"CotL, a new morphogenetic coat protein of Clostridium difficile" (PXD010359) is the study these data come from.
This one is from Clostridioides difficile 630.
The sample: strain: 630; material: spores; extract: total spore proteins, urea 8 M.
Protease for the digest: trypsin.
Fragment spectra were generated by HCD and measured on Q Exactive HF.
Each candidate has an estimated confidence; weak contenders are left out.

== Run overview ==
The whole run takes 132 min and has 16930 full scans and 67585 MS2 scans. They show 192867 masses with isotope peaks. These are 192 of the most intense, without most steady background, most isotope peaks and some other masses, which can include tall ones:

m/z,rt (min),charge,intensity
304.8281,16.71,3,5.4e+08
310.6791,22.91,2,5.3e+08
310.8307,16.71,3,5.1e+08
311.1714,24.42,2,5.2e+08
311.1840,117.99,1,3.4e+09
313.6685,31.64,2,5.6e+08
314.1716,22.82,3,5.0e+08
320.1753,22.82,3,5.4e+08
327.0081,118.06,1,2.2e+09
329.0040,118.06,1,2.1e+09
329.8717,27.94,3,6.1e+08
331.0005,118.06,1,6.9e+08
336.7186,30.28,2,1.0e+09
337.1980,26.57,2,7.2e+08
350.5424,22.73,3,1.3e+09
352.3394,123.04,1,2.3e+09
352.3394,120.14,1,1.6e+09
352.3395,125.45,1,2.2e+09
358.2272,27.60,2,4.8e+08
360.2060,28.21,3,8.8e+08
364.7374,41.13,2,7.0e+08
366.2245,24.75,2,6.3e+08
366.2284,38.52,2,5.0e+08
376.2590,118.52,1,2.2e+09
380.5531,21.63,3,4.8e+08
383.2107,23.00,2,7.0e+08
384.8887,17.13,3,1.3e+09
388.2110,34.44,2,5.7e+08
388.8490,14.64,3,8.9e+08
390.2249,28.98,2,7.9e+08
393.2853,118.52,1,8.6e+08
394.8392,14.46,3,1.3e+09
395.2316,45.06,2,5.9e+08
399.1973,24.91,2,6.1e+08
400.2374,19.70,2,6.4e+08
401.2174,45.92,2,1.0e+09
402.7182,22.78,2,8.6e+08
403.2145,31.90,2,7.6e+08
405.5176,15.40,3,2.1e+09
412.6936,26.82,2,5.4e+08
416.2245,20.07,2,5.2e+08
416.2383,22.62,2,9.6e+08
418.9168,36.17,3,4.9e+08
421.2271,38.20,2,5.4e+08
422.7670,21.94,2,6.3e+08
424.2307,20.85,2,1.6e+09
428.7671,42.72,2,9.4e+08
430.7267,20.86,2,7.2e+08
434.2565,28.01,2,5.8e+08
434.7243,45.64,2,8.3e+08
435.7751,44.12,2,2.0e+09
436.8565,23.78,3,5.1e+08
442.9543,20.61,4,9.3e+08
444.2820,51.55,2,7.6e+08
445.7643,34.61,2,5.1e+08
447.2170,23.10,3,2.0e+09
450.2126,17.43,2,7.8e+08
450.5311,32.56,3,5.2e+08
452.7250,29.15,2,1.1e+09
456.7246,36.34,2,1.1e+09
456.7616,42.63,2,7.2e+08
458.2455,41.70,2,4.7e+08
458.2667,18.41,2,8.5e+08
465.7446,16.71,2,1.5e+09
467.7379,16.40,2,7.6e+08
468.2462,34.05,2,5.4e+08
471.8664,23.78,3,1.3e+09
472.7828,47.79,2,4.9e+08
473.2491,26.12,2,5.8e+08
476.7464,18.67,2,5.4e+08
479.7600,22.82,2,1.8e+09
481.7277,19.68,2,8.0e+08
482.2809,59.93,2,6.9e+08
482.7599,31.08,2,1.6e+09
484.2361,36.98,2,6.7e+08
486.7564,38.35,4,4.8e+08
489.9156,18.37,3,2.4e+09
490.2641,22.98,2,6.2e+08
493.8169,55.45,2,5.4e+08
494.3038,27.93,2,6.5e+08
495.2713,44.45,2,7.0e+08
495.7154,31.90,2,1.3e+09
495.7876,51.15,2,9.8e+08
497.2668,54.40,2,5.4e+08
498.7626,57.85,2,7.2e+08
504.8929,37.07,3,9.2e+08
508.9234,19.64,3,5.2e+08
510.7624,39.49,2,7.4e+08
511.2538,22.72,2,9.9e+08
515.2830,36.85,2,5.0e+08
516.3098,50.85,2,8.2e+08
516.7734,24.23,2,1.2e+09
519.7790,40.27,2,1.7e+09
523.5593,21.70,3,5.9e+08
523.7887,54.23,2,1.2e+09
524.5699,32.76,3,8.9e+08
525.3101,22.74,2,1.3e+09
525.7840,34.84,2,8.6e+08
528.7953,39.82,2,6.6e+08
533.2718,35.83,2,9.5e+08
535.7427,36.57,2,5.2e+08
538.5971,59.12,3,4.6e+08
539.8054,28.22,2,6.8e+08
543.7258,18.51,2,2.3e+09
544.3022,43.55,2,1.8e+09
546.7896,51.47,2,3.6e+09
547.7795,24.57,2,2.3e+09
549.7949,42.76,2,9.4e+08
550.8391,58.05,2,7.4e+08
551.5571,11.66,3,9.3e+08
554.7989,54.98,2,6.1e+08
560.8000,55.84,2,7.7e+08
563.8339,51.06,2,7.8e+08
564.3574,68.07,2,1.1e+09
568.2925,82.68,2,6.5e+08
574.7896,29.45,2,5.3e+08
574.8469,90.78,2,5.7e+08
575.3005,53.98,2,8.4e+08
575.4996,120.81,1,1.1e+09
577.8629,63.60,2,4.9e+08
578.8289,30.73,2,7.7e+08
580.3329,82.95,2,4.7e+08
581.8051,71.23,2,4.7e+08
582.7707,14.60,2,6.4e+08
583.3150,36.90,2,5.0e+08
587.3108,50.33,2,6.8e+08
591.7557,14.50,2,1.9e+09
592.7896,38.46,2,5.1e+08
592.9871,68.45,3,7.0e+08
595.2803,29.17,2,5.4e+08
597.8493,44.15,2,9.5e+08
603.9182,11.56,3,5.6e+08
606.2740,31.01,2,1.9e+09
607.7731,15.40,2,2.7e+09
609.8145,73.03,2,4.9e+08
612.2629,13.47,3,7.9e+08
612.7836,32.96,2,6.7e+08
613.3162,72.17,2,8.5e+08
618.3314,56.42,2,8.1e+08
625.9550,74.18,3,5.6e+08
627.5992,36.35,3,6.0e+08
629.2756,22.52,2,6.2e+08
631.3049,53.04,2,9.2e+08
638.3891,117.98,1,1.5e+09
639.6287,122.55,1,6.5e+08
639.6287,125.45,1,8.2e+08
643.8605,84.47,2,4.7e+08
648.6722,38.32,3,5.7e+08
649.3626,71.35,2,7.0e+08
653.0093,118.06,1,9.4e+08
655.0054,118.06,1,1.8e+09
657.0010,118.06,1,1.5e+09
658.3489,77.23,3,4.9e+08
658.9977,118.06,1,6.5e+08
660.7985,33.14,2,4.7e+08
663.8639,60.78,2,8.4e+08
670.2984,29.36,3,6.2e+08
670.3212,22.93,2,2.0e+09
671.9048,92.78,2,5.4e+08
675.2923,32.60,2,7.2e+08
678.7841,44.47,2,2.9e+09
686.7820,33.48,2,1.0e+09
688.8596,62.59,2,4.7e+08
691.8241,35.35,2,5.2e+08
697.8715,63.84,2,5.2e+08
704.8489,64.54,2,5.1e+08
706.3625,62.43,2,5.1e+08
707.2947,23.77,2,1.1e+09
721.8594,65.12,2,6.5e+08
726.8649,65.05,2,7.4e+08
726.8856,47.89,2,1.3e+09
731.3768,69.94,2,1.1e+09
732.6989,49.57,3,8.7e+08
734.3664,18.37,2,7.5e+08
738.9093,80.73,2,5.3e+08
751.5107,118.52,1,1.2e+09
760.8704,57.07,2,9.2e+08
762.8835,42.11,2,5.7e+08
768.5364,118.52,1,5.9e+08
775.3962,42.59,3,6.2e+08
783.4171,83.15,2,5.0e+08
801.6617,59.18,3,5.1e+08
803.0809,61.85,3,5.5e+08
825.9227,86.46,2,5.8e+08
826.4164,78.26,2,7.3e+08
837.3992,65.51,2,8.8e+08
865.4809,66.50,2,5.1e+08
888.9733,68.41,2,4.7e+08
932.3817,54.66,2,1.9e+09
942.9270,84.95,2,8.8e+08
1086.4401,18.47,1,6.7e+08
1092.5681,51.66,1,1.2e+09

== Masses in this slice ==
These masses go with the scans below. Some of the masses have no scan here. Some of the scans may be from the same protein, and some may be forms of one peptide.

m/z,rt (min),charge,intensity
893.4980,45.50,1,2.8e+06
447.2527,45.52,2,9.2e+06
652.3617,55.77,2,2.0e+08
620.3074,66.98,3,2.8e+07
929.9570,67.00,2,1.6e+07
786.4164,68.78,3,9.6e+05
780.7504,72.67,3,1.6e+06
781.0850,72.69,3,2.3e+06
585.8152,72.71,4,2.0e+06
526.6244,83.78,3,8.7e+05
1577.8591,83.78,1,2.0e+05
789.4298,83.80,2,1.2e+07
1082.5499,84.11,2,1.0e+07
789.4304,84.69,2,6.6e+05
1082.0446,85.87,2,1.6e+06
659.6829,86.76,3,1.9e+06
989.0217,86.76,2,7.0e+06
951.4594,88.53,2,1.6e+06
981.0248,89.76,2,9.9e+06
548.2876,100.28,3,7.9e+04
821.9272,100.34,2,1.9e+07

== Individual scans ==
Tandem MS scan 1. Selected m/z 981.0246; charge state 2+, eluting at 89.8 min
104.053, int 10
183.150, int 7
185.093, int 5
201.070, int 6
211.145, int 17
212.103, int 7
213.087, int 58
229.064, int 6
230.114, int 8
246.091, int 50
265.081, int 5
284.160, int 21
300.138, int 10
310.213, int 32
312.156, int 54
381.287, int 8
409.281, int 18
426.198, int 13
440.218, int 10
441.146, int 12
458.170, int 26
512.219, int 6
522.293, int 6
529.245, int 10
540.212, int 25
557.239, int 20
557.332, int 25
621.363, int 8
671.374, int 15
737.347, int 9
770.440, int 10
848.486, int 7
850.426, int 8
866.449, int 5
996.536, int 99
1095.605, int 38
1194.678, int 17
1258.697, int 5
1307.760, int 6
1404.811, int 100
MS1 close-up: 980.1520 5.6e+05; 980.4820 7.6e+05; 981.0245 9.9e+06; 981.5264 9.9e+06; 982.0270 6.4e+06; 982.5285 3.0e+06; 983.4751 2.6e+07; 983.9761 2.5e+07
Proposed peptides:
  MNPDVPLVVPEVNPEAIK	0.99
From: Aspartate-semialdehyde dehydrogenase (asd, Q17ZW9)
Peaks accounted for:
m/z 1404.811: y(13)
m/z 996.536: y(9)
m/z 213.087: int. PD
m/z 312.156: int. PDV
m/z 246.091: b(2)
m/z 1095.605: y(10)
m/z 310.213: int. VPL
m/z 458.170: b(4)
m/z 540.212: b(5)-NH3
m/z 557.332: y(5)
m/z 557.239: b(5)
m/z 409.281: int. VPLV
m/z 211.145: int. PL
m/z 1194.678: y(11)
m/z 671.374: y(6)
m/z 426.198: int. NPDV
m/z 441.146: b(4)-NH3
m/z 104.053: immonium M
m/z 529.245: a(5)
m/z 440.218: int. PEVN
m/z 770.440: y(7)
m/z 621.363: int. PDVPLV
m/z 183.150: int. PL-CO
m/z 212.103: int. NP
m/z 229.064: b(2)-NH3
m/z 522.293: int. PDVPL
m/z 1307.760: y(12)
m/z 866.449: b(8)
m/z 185.093: int. PD-CO

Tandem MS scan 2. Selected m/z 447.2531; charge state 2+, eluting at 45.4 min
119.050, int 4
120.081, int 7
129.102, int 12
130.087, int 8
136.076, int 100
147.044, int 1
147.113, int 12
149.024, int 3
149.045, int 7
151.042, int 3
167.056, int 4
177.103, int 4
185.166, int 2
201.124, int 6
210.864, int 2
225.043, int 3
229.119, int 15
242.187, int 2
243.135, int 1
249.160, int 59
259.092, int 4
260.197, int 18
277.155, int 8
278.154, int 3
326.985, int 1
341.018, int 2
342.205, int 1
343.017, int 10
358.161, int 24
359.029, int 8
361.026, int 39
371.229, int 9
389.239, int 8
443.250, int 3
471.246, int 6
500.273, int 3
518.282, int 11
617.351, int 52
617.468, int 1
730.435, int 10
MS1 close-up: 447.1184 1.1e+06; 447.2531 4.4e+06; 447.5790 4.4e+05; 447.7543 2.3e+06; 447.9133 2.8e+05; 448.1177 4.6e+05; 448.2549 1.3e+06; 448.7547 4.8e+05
Proposed peptides:
  YIVEELK	0.99
From: Aspartate-semialdehyde dehydrogenase (asd, Q17ZW9)
Peaks accounted for:
m/z 136.076: immonium Y
m/z 249.160: a(2)
m/z 617.351: y(5)
m/z 358.161: int. VEE
m/z 260.197: y(2)
m/z 229.119: int. VE
m/z 147.113: y(1)
m/z 129.102: y(1)-H2O
m/z 518.282: y(4)
m/z 730.435: y(6)
m/z 371.229: y(3)-H2O
m/z 277.155: b(2)
m/z 130.087: y(1)-NH3
m/z 389.239: y(3)
m/z 471.246: int. IVEE
m/z 201.124: int. VE-CO
m/z 259.092: int. EE
m/z 500.273: y(4)-H2O
m/z 242.187: y(2)-H2O
m/z 342.205: int. IVE
m/z 243.135: int. EL

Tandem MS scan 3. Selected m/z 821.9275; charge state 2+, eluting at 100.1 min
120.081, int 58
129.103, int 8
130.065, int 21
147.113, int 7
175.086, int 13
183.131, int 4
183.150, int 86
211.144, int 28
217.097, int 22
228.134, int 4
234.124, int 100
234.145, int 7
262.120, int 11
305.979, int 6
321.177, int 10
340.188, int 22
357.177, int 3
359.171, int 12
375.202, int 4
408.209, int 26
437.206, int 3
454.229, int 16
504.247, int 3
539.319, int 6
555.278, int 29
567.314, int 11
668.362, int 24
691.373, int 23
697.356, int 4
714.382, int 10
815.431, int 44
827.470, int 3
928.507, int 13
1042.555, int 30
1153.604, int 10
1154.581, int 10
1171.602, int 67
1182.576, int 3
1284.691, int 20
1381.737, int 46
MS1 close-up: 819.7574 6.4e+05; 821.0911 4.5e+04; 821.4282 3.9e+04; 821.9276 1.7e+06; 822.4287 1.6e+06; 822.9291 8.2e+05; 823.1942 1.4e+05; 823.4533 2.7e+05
Proposed peptides:
  NFPIENLFLFSSSK	0.99
From: Aspartate-semialdehyde dehydrogenase (asd, Q17ZW9)
Peaks accounted for:
m/z 234.124: a(2)
m/z 183.150: int. PI-CO
m/z 1171.602: y(10)
m/z 120.081: immonium F
m/z 1381.737: y(12)
m/z 815.431: y(7)
m/z 1042.555: y(9)
m/z 555.278: y(5)
m/z 211.144: int. PI
m/z 408.209: y(4)
m/z 668.362: y(6)
m/z 691.373: y(12)(2+)
m/z 340.188: int. PIE
m/z 1284.691: y(11)
m/z 454.229: int. PIEN
m/z 928.507: y(8)
m/z 359.171: b(3)
m/z 262.120: b(2)
m/z 567.314: int. PIENL
m/z 321.177: y(3)
m/z 1154.581: y(10)-NH3
m/z 714.382: int. PIENLF
m/z 129.103: y(1)-H2O
m/z 147.113: y(1)
m/z 234.145: y(2)
m/z 228.134: int. NL
m/z 375.202: int. NLF
m/z 357.177: int. IEN
m/z 504.247: int. ENLF

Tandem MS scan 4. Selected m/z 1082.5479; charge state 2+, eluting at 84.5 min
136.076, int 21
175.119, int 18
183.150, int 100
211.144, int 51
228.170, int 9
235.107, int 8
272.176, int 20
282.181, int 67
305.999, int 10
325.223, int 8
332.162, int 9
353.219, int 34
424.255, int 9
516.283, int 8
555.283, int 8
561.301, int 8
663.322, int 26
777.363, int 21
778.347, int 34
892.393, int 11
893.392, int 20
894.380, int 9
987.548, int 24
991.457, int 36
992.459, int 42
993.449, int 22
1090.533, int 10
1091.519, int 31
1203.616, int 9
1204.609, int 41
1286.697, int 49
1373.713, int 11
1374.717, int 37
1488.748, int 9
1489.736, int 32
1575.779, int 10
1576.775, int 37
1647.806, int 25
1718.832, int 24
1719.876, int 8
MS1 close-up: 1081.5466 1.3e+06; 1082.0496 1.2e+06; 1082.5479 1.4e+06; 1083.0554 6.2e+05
Proposed peptides:
  YAPIAASNGILVVDN(deam)SSQWR via the M+2 peak	0.60
  YAPIAASN(deam)GILVVDNSSQWR via the M+2 peak	0.30
From: Aspartate-semialdehyde dehydrogenase (asd, Q17ZW9)
Peaks accounted for (best match):
m/z 282.181: int. API
m/z 992.459: y(8)
m/z 1204.609: y(10)
m/z 1576.775: y(14)+i
m/z 1374.717: y(12)
m/z 353.219: int. APIA
m/z 778.347: y(6)
m/z 1091.519: y(9)
m/z 663.322: y(5)
m/z 136.076: immonium Y
m/z 893.392: y(7)
m/z 175.119: y(1)
m/z 1575.779: y(14)
m/z 332.162: b(3)
m/z 1488.748: y(13)
m/z 235.107: b(2)
m/z 516.283: b(5)

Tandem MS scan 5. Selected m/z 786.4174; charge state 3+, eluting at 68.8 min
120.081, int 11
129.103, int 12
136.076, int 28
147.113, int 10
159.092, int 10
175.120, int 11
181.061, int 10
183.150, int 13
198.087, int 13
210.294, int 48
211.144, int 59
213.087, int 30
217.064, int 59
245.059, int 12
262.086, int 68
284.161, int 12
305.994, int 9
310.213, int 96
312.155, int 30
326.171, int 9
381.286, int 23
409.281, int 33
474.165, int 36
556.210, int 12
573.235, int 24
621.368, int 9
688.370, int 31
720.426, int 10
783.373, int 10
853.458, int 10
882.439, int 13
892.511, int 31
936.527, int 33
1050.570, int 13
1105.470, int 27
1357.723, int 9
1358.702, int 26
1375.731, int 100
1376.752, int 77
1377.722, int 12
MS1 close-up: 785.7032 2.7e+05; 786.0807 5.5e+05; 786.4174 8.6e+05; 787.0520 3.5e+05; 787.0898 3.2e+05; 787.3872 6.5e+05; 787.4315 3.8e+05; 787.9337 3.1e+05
Proposed peptides:
  M(ox)NPDVPLVVPEVNPEAIKNHK via the M+1 peak	0.90
From: Aspartate-semialdehyde dehydrogenase (asd, Q17ZW9)
Peaks accounted for:
m/z 1375.731: y(12)
m/z 310.213: int. VPL
m/z 262.086: b(2)
m/z 474.165: b(4)
m/z 936.527: y(8)
m/z 409.281: int. VPLV
m/z 688.370: y(12)(2+)
m/z 892.511: y(16)(2+)
m/z 312.155: int. PDV
m/z 1358.702: y(12)-NH3
m/z 573.235: b(5)
m/z 198.087: b(2)-CH4SO
m/z 882.439: b(8)
m/z 1050.570: y(9)
m/z 129.103: y(1)-H2O
m/z 556.210: b(5)-NH3
m/z 245.059: b(2)-NH3
m/z 783.373: b(7)
m/z 147.113: y(1)
m/z 1357.723: y(12)-H2O
m/z 326.171: int. VPE

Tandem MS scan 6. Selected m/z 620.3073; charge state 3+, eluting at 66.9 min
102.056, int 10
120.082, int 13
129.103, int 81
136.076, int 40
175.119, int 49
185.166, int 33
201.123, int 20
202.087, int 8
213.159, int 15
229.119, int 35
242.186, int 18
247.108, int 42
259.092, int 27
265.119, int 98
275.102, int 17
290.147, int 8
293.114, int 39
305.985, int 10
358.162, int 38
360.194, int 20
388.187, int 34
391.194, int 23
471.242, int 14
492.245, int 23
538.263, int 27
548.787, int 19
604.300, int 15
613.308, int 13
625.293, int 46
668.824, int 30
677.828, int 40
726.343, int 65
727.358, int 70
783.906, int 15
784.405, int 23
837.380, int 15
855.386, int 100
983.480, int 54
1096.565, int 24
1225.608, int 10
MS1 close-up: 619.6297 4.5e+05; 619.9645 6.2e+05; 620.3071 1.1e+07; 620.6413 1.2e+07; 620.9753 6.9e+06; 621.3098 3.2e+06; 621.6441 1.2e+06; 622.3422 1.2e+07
Proposed peptides:
  EYIVEELKETSFTDR	0.99
From: Aspartate-semialdehyde dehydrogenase (asd, Q17ZW9)
Peaks accounted for:
m/z 855.386: y(7)
m/z 265.119: a(2)
m/z 727.358: y(12)(2+)
m/z 726.343: y(6)
m/z 983.480: y(8)
m/z 175.119: y(1)
m/z 625.293: y(5)
m/z 136.076: immonium Y
m/z 677.828: y(11)(2+)
m/z 293.114: b(2)
m/z 358.162: int. VEE
m/z 229.119: int. VE
m/z 388.187: b(3)-H2O
m/z 185.166: int. IV-CO
m/z 668.824: y(11)-H2O(2+)
m/z 259.092: int. EE
m/z 538.263: y(4)
m/z 1096.565: y(9)
m/z 492.245: y(8)(2+)
m/z 391.194: y(3)
m/z 784.405: y(13)(2+)+i
m/z 201.123: int. VE-CO
m/z 548.787: y(9)(2+)
m/z 242.186: int. LK
m/z 275.102: b(2)-H2O
m/z 783.906: y(13)(2+)
m/z 604.300: y(10)-H2O(2+)
m/z 837.380: y(7)-H2O
m/z 213.159: int. IV
m/z 471.242: int. IVEE
m/z 613.308: y(10)(2+)
m/z 120.082: immonium F
m/z 1225.608: y(10)
m/z 102.056: a(1)
m/z 290.147: y(2)

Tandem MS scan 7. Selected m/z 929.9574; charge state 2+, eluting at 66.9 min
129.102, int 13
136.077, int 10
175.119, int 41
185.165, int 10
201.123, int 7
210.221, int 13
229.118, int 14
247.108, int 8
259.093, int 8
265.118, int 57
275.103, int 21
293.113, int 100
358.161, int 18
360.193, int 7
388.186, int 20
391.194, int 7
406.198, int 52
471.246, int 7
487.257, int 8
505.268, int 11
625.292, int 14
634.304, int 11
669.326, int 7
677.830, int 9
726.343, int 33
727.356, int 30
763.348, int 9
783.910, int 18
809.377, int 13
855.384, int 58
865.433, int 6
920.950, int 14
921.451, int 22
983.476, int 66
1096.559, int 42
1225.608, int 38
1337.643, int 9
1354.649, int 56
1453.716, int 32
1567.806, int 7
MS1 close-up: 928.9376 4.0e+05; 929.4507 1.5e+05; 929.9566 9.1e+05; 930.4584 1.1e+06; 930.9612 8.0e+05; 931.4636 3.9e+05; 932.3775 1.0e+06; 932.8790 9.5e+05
The same neutral mass as scan 6, at another charge and at about the same time. Recurring here: that scan's y(6), y(7), y(8), y(9), y(10), y(11)(2+), y(12)(2+) and y(13)(2+).
Proposed peptides:
  EYIVEELKETSFTDR	0.99
From: Aspartate-semialdehyde dehydrogenase (asd, Q17ZW9)
Peaks accounted for:
m/z 293.113: b(2)
m/z 983.476: y(8)
m/z 855.384: y(7)
m/z 265.118: a(2)
m/z 1354.649: y(11)
m/z 406.198: b(3)
m/z 1096.559: y(9)
m/z 175.119: y(1)
m/z 1225.608: y(10)
m/z 726.343: y(6)
m/z 1453.716: y(12)
m/z 727.356: y(12)(2+)
m/z 921.451: prec-NH3(2+)
m/z 275.103: b(2)-H2O
m/z 388.186: b(3)-H2O
m/z 358.161: int. VEE
m/z 783.910: y(13)(2+)
m/z 625.292: y(5)
m/z 229.118: int. VE
m/z 920.950: prec-H2O(2+)
m/z 634.304: b(5)
m/z 505.268: b(4)
m/z 136.077: immonium Y
m/z 763.348: b(6)
m/z 677.830: y(11)(2+)
m/z 1337.643: y(11)-NH3
m/z 487.257: b(4)-H2O
m/z 259.093: int. EE
m/z 391.194: y(3)
m/z 471.246: int. IVEE
m/z 669.326: y(11)-NH3(2+)
m/z 201.123: int. VE-CO
m/z 865.433: y(14)(2+)

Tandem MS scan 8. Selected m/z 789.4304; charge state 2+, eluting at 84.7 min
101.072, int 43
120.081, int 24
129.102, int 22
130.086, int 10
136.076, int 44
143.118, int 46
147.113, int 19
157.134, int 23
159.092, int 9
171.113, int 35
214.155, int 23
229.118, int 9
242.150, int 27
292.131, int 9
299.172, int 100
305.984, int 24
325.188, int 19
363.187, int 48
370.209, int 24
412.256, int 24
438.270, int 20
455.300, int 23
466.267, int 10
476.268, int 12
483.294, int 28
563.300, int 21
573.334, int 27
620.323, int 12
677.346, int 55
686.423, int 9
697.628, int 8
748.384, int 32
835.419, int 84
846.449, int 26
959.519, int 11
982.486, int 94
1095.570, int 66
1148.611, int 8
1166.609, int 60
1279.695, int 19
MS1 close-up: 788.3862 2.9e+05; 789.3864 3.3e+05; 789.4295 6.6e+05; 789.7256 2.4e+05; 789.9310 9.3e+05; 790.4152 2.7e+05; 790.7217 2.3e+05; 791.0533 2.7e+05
Proposed peptides:
  GIQIALFSAGGSISEK	0.99
From: Aspartate-semialdehyde dehydrogenase (asd, Q17ZW9)
Peaks accounted for:
m/z 299.172: b(3)
m/z 982.486: y(10)
m/z 835.419: y(9)
m/z 1095.570: y(11)
m/z 1166.609: y(12)
m/z 677.346: y(7)
m/z 363.187: y(3)
m/z 143.118: a(2)
m/z 101.072: immonium Q
m/z 171.113: b(2)
m/z 748.384: y(8)
m/z 483.294: b(5)
m/z 242.150: int. IQ
m/z 412.256: b(4)
m/z 120.081: immonium F
m/z 455.300: a(5)
m/z 214.155: int. IQ-CO
m/z 129.102: y(1)-H2O
m/z 563.300: y(5)
m/z 147.113: y(1)
m/z 1279.695: y(13)
m/z 620.323: y(6)
m/z 476.268: y(4)
m/z 130.086: y(1)-NH3
m/z 466.267: b(5)-NH3

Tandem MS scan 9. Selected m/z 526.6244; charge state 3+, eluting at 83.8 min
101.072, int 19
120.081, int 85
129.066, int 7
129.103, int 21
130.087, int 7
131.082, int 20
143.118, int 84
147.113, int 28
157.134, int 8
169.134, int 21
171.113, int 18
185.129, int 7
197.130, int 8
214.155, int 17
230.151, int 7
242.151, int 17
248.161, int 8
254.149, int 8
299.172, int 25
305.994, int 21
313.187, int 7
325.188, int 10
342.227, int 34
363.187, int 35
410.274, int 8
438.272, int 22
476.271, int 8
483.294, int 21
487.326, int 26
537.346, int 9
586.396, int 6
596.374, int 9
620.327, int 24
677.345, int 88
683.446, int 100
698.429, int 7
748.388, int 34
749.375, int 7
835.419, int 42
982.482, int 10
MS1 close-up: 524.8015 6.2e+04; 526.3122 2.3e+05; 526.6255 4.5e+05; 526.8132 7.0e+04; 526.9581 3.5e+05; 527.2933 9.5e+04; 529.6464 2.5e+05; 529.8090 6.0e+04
Same neutral mass as scan 8, in a different charge state. The peaks in common include scan 8's y(1), y(3), y(4), y(6), y(7), y(8), y(9) and y(10).
Proposed peptides:
  GIQIALFSAGGSISEK	0.99
From: Aspartate-semialdehyde dehydrogenase (asd, Q17ZW9)
Peaks accounted for:
m/z 677.345: y(7)
m/z 120.081: immonium F
m/z 143.118: a(2)
m/z 835.419: y(9)
m/z 363.187: y(3)
m/z 748.388: y(8)
m/z 147.113: y(1)
m/z 299.172: b(3)
m/z 620.327: y(6)
m/z 129.103: y(1)-H2O
m/z 483.294: b(5)
m/z 101.072: immonium Q
m/z 171.113: b(2)
m/z 242.151: int. IQ
m/z 214.155: int. IQ-CO
m/z 982.482: y(10)
m/z 596.374: b(6)
m/z 157.134: int. IA-CO
m/z 476.271: y(4)
m/z 129.066: int. AG
m/z 313.187: int. QIA
m/z 130.087: y(1)-NH3
m/z 185.129: int. IA

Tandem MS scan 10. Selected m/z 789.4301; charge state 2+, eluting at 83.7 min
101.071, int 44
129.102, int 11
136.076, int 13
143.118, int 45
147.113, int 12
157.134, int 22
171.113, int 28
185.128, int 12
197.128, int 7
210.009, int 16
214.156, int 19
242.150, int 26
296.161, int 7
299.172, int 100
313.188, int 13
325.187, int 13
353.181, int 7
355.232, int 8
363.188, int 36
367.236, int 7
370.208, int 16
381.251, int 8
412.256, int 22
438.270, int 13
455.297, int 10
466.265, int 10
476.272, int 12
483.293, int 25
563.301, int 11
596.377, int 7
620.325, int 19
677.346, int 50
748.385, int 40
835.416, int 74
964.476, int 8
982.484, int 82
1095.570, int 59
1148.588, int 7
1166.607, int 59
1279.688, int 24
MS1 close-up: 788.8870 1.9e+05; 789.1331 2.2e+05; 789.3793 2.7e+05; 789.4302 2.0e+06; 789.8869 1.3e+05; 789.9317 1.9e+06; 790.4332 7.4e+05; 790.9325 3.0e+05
The same precursor as scan 8. The peaks in common include scan 8's y(6), y(7), y(8), y(9), y(10), y(11), y(12) and y(13).
Proposed peptides:
  GIQIALFSAGGSISEK	0.99
From: Aspartate-semialdehyde dehydrogenase (asd, Q17ZW9)
Peaks accounted for:
m/z 299.172: b(3)
m/z 982.484: y(10)
m/z 835.416: y(9)
m/z 1095.570: y(11)
m/z 1166.607: y(12)
m/z 677.346: y(7)
m/z 143.118: a(2)
m/z 101.071: immonium Q
m/z 748.385: y(8)
m/z 363.188: y(3)
m/z 171.113: b(2)
m/z 242.150: int. IQ
m/z 483.293: b(5)
m/z 1279.688: y(13)
m/z 412.256: b(4)
m/z 157.134: int. IA-CO
m/z 214.156: int. IQ-CO
m/z 620.325: y(6)
m/z 313.188: int. QIA
m/z 185.128: int. IA
m/z 476.272: y(4)
m/z 147.113: y(1)
m/z 563.301: y(5)
m/z 129.102: y(1)-H2O
m/z 466.265: b(5)-NH3
m/z 455.297: a(5)
m/z 355.232: int. IQI
m/z 964.476: y(10)-H2O
m/z 1148.588: y(12)-H2O
m/z 596.377: b(6)

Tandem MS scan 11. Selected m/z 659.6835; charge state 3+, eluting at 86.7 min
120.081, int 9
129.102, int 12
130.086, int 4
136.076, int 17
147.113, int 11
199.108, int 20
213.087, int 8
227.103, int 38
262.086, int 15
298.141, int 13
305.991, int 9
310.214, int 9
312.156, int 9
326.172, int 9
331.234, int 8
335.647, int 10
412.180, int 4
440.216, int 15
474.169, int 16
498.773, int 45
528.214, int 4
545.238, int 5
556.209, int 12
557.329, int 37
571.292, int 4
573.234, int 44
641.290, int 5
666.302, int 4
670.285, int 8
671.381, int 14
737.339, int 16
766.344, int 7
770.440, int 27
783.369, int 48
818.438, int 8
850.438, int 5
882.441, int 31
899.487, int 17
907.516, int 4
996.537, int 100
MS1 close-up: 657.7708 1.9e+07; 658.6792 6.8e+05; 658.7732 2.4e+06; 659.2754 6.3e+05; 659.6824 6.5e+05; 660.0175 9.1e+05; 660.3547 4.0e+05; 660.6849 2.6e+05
Relative to scan 1, this peptide measures about 15.99 Da heavier. Shared peaks include that scan's y(5), y(7) and y(9). Moved by the same mass: scan 1's b(2) to 262.086, b(4) to 474.169, b(5) to 573.234, b(8) to 882.441.
Proposed peptides:
  M(ox)NPDVPLVVPEVNPEAIK	0.99
From: Aspartate-semialdehyde dehydrogenase (asd, Q17ZW9)
Peaks accounted for:
m/z 996.537: y(9)
m/z 783.369: b(7)
m/z 498.773: y(9)(2+)
m/z 573.234: b(5)
m/z 227.103: int. PE
m/z 557.329: y(5)
m/z 882.441: b(8)
m/z 770.440: y(7)
m/z 199.108: int. PE-CO
m/z 899.487: y(8)
m/z 474.169: b(4)
m/z 440.216: int. PEVN
m/z 262.086: b(2)
m/z 298.141: int. PEA
m/z 556.209: b(5)-NH3
m/z 129.102: y(1)-H2O
m/z 147.113: y(1)
m/z 310.214: int. VPL
m/z 326.172: int. VPE
m/z 312.156: int. PDV
m/z 818.438: b(8)-CH4SO
m/z 331.234: y(3)
m/z 213.087: int. PD
m/z 670.285: b(6)
m/z 766.344: b(7)-NH3
m/z 545.238: a(5)
m/z 412.180: int. NPEA
m/z 130.086: y(1)-NH3

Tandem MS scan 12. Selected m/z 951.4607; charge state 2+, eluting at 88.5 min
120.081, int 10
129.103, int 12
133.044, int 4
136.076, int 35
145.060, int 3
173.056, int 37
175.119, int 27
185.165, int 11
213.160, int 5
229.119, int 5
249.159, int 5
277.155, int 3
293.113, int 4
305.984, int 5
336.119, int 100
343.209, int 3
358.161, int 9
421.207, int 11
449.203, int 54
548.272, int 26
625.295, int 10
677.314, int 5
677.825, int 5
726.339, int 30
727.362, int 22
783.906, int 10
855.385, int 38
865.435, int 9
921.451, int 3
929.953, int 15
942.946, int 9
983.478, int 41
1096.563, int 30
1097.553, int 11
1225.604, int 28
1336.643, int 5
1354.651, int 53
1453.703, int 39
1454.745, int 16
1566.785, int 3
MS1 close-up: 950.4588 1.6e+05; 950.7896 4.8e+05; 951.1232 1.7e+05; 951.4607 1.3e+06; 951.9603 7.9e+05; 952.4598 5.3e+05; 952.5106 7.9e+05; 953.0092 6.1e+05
Relative to scan 7, this peptide measures about 43.01 Da heavier. Recurring here: that scan's y(9), y(10), y(11), y(11)(2+), y(12), y(12)(2+), y(13)(2+) and y(14)(2+). Moved by the same mass: scan 7's b(2) to 336.119, b(3) to 449.203, b(4) to 548.272, b(5) to 677.314.
Proposed peptides:
  (carb)-EYIVEELKETSFTDR	0.90
From: Aspartate-semialdehyde dehydrogenase (asd, Q17ZW9)
Peaks accounted for:
m/z 336.119: b(2)
m/z 449.203: b(3)
m/z 1354.651: y(11)
m/z 983.478: y(8)
m/z 1453.703: y(12)
m/z 855.385: y(7)
m/z 173.056: b(1)
m/z 136.076: immonium Y
m/z 1096.563: y(9)
m/z 726.339: y(6)
m/z 1225.604: y(10)
m/z 175.119: y(1)
m/z 548.272: b(4)
m/z 727.362: y(12)(2+)
m/z 185.165: int. IV-CO
m/z 421.207: a(3)
m/z 783.906: y(13)(2+)
m/z 625.295: y(5)
m/z 120.081: immonium F
m/z 942.946: prec-NH3(2+)
m/z 865.435: y(14)(2+)
m/z 358.161: int. VEE
m/z 677.825: y(11)(2+)
m/z 229.119: int. VE
m/z 1336.643: y(11)-H2O
m/z 213.160: int. IV
m/z 677.314: b(5)
m/z 249.159: int. YI-CO
m/z 277.155: int. YI
m/z 1566.785: y(13)
m/z 145.060: a(1)

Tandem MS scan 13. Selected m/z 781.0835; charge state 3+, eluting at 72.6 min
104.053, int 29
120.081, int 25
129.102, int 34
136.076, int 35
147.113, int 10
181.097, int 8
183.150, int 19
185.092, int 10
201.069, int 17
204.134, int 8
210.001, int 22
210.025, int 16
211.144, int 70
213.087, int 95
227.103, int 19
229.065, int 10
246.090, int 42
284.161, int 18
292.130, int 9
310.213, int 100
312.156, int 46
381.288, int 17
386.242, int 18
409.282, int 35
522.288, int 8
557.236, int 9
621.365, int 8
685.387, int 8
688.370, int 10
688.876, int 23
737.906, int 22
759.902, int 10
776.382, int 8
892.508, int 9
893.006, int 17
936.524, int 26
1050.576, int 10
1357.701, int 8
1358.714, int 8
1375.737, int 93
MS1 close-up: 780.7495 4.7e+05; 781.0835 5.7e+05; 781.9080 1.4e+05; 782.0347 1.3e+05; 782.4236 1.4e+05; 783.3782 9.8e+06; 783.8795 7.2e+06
Proposed peptides:
  MNPDVPLVVPEVNPEAIKNHK via the M+1 peak	0.90
From: Aspartate-semialdehyde dehydrogenase (asd, Q17ZW9)
Peaks accounted for:
m/z 310.213: int. VPL
m/z 1375.737: y(12)
m/z 312.156: int. PDV
m/z 246.090: b(2)
m/z 409.282: int. VPLV
m/z 129.102: y(1)-H2O
m/z 104.053: immonium M
m/z 936.524: y(8)
m/z 688.876: y(12)(2+)+i
m/z 737.906: y(13)(2+)
m/z 893.006: y(16)(2+)+i
m/z 147.113: y(1)
m/z 688.370: y(12)(2+)
m/z 229.065: b(2)-NH3
m/z 1050.576: y(9)
m/z 557.236: b(5)
m/z 892.508: y(16)(2+)
m/z 621.365: int. PDVPLV
m/z 1358.714: y(12)-NH3

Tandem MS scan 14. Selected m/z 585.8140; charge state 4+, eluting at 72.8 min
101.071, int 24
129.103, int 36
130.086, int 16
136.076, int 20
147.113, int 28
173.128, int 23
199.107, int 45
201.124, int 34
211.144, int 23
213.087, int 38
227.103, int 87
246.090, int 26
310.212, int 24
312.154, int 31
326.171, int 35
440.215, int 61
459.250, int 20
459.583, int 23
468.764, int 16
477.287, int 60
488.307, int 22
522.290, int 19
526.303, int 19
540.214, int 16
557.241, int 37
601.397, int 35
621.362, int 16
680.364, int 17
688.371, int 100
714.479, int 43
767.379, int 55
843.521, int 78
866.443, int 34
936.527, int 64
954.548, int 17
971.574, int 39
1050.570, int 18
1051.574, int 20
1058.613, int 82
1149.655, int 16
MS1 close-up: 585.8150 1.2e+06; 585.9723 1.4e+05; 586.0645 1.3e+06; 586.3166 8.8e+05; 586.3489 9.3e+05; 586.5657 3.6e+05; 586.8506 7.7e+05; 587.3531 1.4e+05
Compared with scan 1, the neutral mass is about 379.19 Da heavier. Recurring here: that scan's b(2), b(5) and b(8). Shifted by that mass: that scan's y(5) to 936.527 (y(8) here), y(6) to 1050.570 (y(9) here).
Proposed peptides:
  MNPDVPLVVPEVNPEAIKNHK	0.99
From: Aspartate-semialdehyde dehydrogenase (asd, Q17ZW9)
Peaks accounted for:
m/z 688.371: y(12)(2+)
m/z 936.527: y(8)
m/z 440.215: int. PEVN
m/z 767.379: b(7)
m/z 557.241: b(5)
m/z 129.103: y(1)-H2O
m/z 326.171: int. VPE
m/z 866.443: b(8)
m/z 312.154: int. PDV
m/z 147.113: y(1)
m/z 246.090: b(2)
m/z 310.212: int. VPL
m/z 459.583: y(12)(3+)+i
m/z 459.250: y(12)(3+)
m/z 1051.574: y(9)+i
m/z 526.303: y(4)
m/z 522.290: int. PDVPL
m/z 1050.570: y(9)
m/z 540.214: b(5)-NH3
m/z 130.086: y(1)-NH3
m/z 468.764: y(8)(2+)
m/z 621.362: int. PDVPLV

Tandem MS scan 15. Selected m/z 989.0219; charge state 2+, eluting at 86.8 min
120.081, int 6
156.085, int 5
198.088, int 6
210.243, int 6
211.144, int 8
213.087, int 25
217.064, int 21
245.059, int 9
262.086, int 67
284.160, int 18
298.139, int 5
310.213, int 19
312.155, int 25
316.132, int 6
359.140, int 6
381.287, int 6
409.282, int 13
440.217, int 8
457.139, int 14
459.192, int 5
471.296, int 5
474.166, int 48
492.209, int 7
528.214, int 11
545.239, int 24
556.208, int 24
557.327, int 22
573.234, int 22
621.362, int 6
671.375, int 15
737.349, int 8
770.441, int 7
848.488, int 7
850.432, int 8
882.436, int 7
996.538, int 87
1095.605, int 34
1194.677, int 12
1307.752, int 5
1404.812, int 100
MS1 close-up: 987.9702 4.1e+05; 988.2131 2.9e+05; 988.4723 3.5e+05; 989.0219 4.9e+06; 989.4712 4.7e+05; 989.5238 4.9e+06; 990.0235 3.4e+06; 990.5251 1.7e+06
Same neutral mass as scan 11, at another charge and at about the same time. The peaks in common include scan 11's b(2), b(4), b(5), b(8), y(5), y(7) and y(9).
Proposed peptides:
  M(ox)NPDVPLVVPEVNPEAIK	0.99
From: Aspartate-semialdehyde dehydrogenase (asd, Q17ZW9)
Peaks accounted for:
m/z 1404.812: y(13)
m/z 996.538: y(9)
m/z 262.086: b(2)
m/z 474.166: b(4)
m/z 1095.605: y(10)
m/z 312.155: int. PDV
m/z 213.087: int. PD
m/z 545.239: a(5)
m/z 556.208: b(5)-NH3
m/z 557.327: y(5)
m/z 573.234: b(5)
m/z 310.213: int. VPL
m/z 671.375: y(6)
m/z 457.139: b(4)-NH3
m/z 409.282: int. VPLV
m/z 1194.677: y(11)
m/z 245.059: b(2)-NH3
m/z 440.217: int. PEVN
m/z 211.144: int. PL
m/z 882.436: b(8)
m/z 770.441: y(7)
m/z 359.140: b(3)
m/z 621.362: int. PDVPLV
m/z 198.088: b(2)-CH4SO
m/z 298.139: int. PEA
m/z 1307.752: y(12)

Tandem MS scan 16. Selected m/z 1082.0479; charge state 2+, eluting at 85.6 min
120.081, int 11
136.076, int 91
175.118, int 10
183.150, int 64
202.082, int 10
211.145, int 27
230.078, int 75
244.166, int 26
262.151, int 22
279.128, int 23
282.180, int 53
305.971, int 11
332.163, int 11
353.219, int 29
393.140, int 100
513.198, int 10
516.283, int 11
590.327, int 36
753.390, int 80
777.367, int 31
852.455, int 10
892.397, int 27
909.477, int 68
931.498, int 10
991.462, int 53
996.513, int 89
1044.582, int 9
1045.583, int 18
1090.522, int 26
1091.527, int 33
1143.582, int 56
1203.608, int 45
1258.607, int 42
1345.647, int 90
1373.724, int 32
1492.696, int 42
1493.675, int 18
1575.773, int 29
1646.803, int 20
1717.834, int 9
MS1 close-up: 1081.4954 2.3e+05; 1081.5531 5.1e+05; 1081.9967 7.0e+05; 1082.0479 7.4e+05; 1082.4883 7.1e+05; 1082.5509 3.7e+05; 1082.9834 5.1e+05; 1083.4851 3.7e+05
Proposed peptides:
  YAPIAASN(deam)GILVVDNSSQWR via the M+1 peak	0.90
From: Aspartate-semialdehyde dehydrogenase (asd, Q17ZW9)
Peaks accounted for:
m/z 136.076: immonium Y
m/z 282.180: int. API
m/z 991.462: y(8)
m/z 1203.608: y(10)
m/z 1091.527: y(9)+i
m/z 1373.724: y(12)
m/z 777.367: y(6)
m/z 353.219: int. APIA
m/z 1575.773: y(14)
m/z 892.397: y(7)
m/z 1090.522: y(9)
m/z 1646.803: y(15)
m/z 332.163: b(3)
m/z 516.283: b(5)
m/z 175.118: y(1)
m/z 1717.834: y(16)

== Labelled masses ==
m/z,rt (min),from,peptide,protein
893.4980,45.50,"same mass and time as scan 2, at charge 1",YIVEELK,asd
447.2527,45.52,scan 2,YIVEELK,asd
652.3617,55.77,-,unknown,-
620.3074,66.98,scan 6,EYIVEELKETSFTDR,asd
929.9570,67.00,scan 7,EYIVEELKETSFTDR,asd
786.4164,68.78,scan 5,M(ox)NPDVPLVVPEVNPEAIKNHK via the M+1 peak,asd
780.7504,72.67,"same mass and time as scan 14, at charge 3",MNPDVPLVVPEVNPEAIKNHK,asd
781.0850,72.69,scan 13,MNPDVPLVVPEVNPEAIKNHK via the M+1 peak,asd
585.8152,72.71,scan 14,MNPDVPLVVPEVNPEAIKNHK,asd
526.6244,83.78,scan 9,GIQIALFSAGGSISEK,asd
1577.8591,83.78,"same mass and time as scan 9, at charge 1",GIQIALFSAGGSISEK,asd
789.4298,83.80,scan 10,GIQIALFSAGGSISEK,asd
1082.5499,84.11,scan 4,YAPIAASNGILVVDN(deam)SSQWR via the M+2 peak (uncertain),asd
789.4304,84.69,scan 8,GIQIALFSAGGSISEK,asd
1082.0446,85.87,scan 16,YAPIAASN(deam)GILVVDNSSQWR via the M+1 peak,asd
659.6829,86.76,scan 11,M(ox)NPDVPLVVPEVNPEAIK,asd
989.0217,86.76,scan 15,M(ox)NPDVPLVVPEVNPEAIK,asd
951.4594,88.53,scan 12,(carb)-EYIVEELKETSFTDR,asd
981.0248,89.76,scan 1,MNPDVPLVVPEVNPEAIK,asd
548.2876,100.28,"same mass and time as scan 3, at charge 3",NFPIENLFLFSSSK,asd
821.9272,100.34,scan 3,NFPIENLFLFSSSK,asd

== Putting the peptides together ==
- Scans 1, 2, 3, 4, 5, 6, 7, 8, 9, 10, 11, 12, 13, 14, 15 and 16: 7 peptides of Aspartate-semialdehyde dehydrogenase (asd, Q17ZW9). These scans cover residues 27-40 and 52-123 of its 333 residues.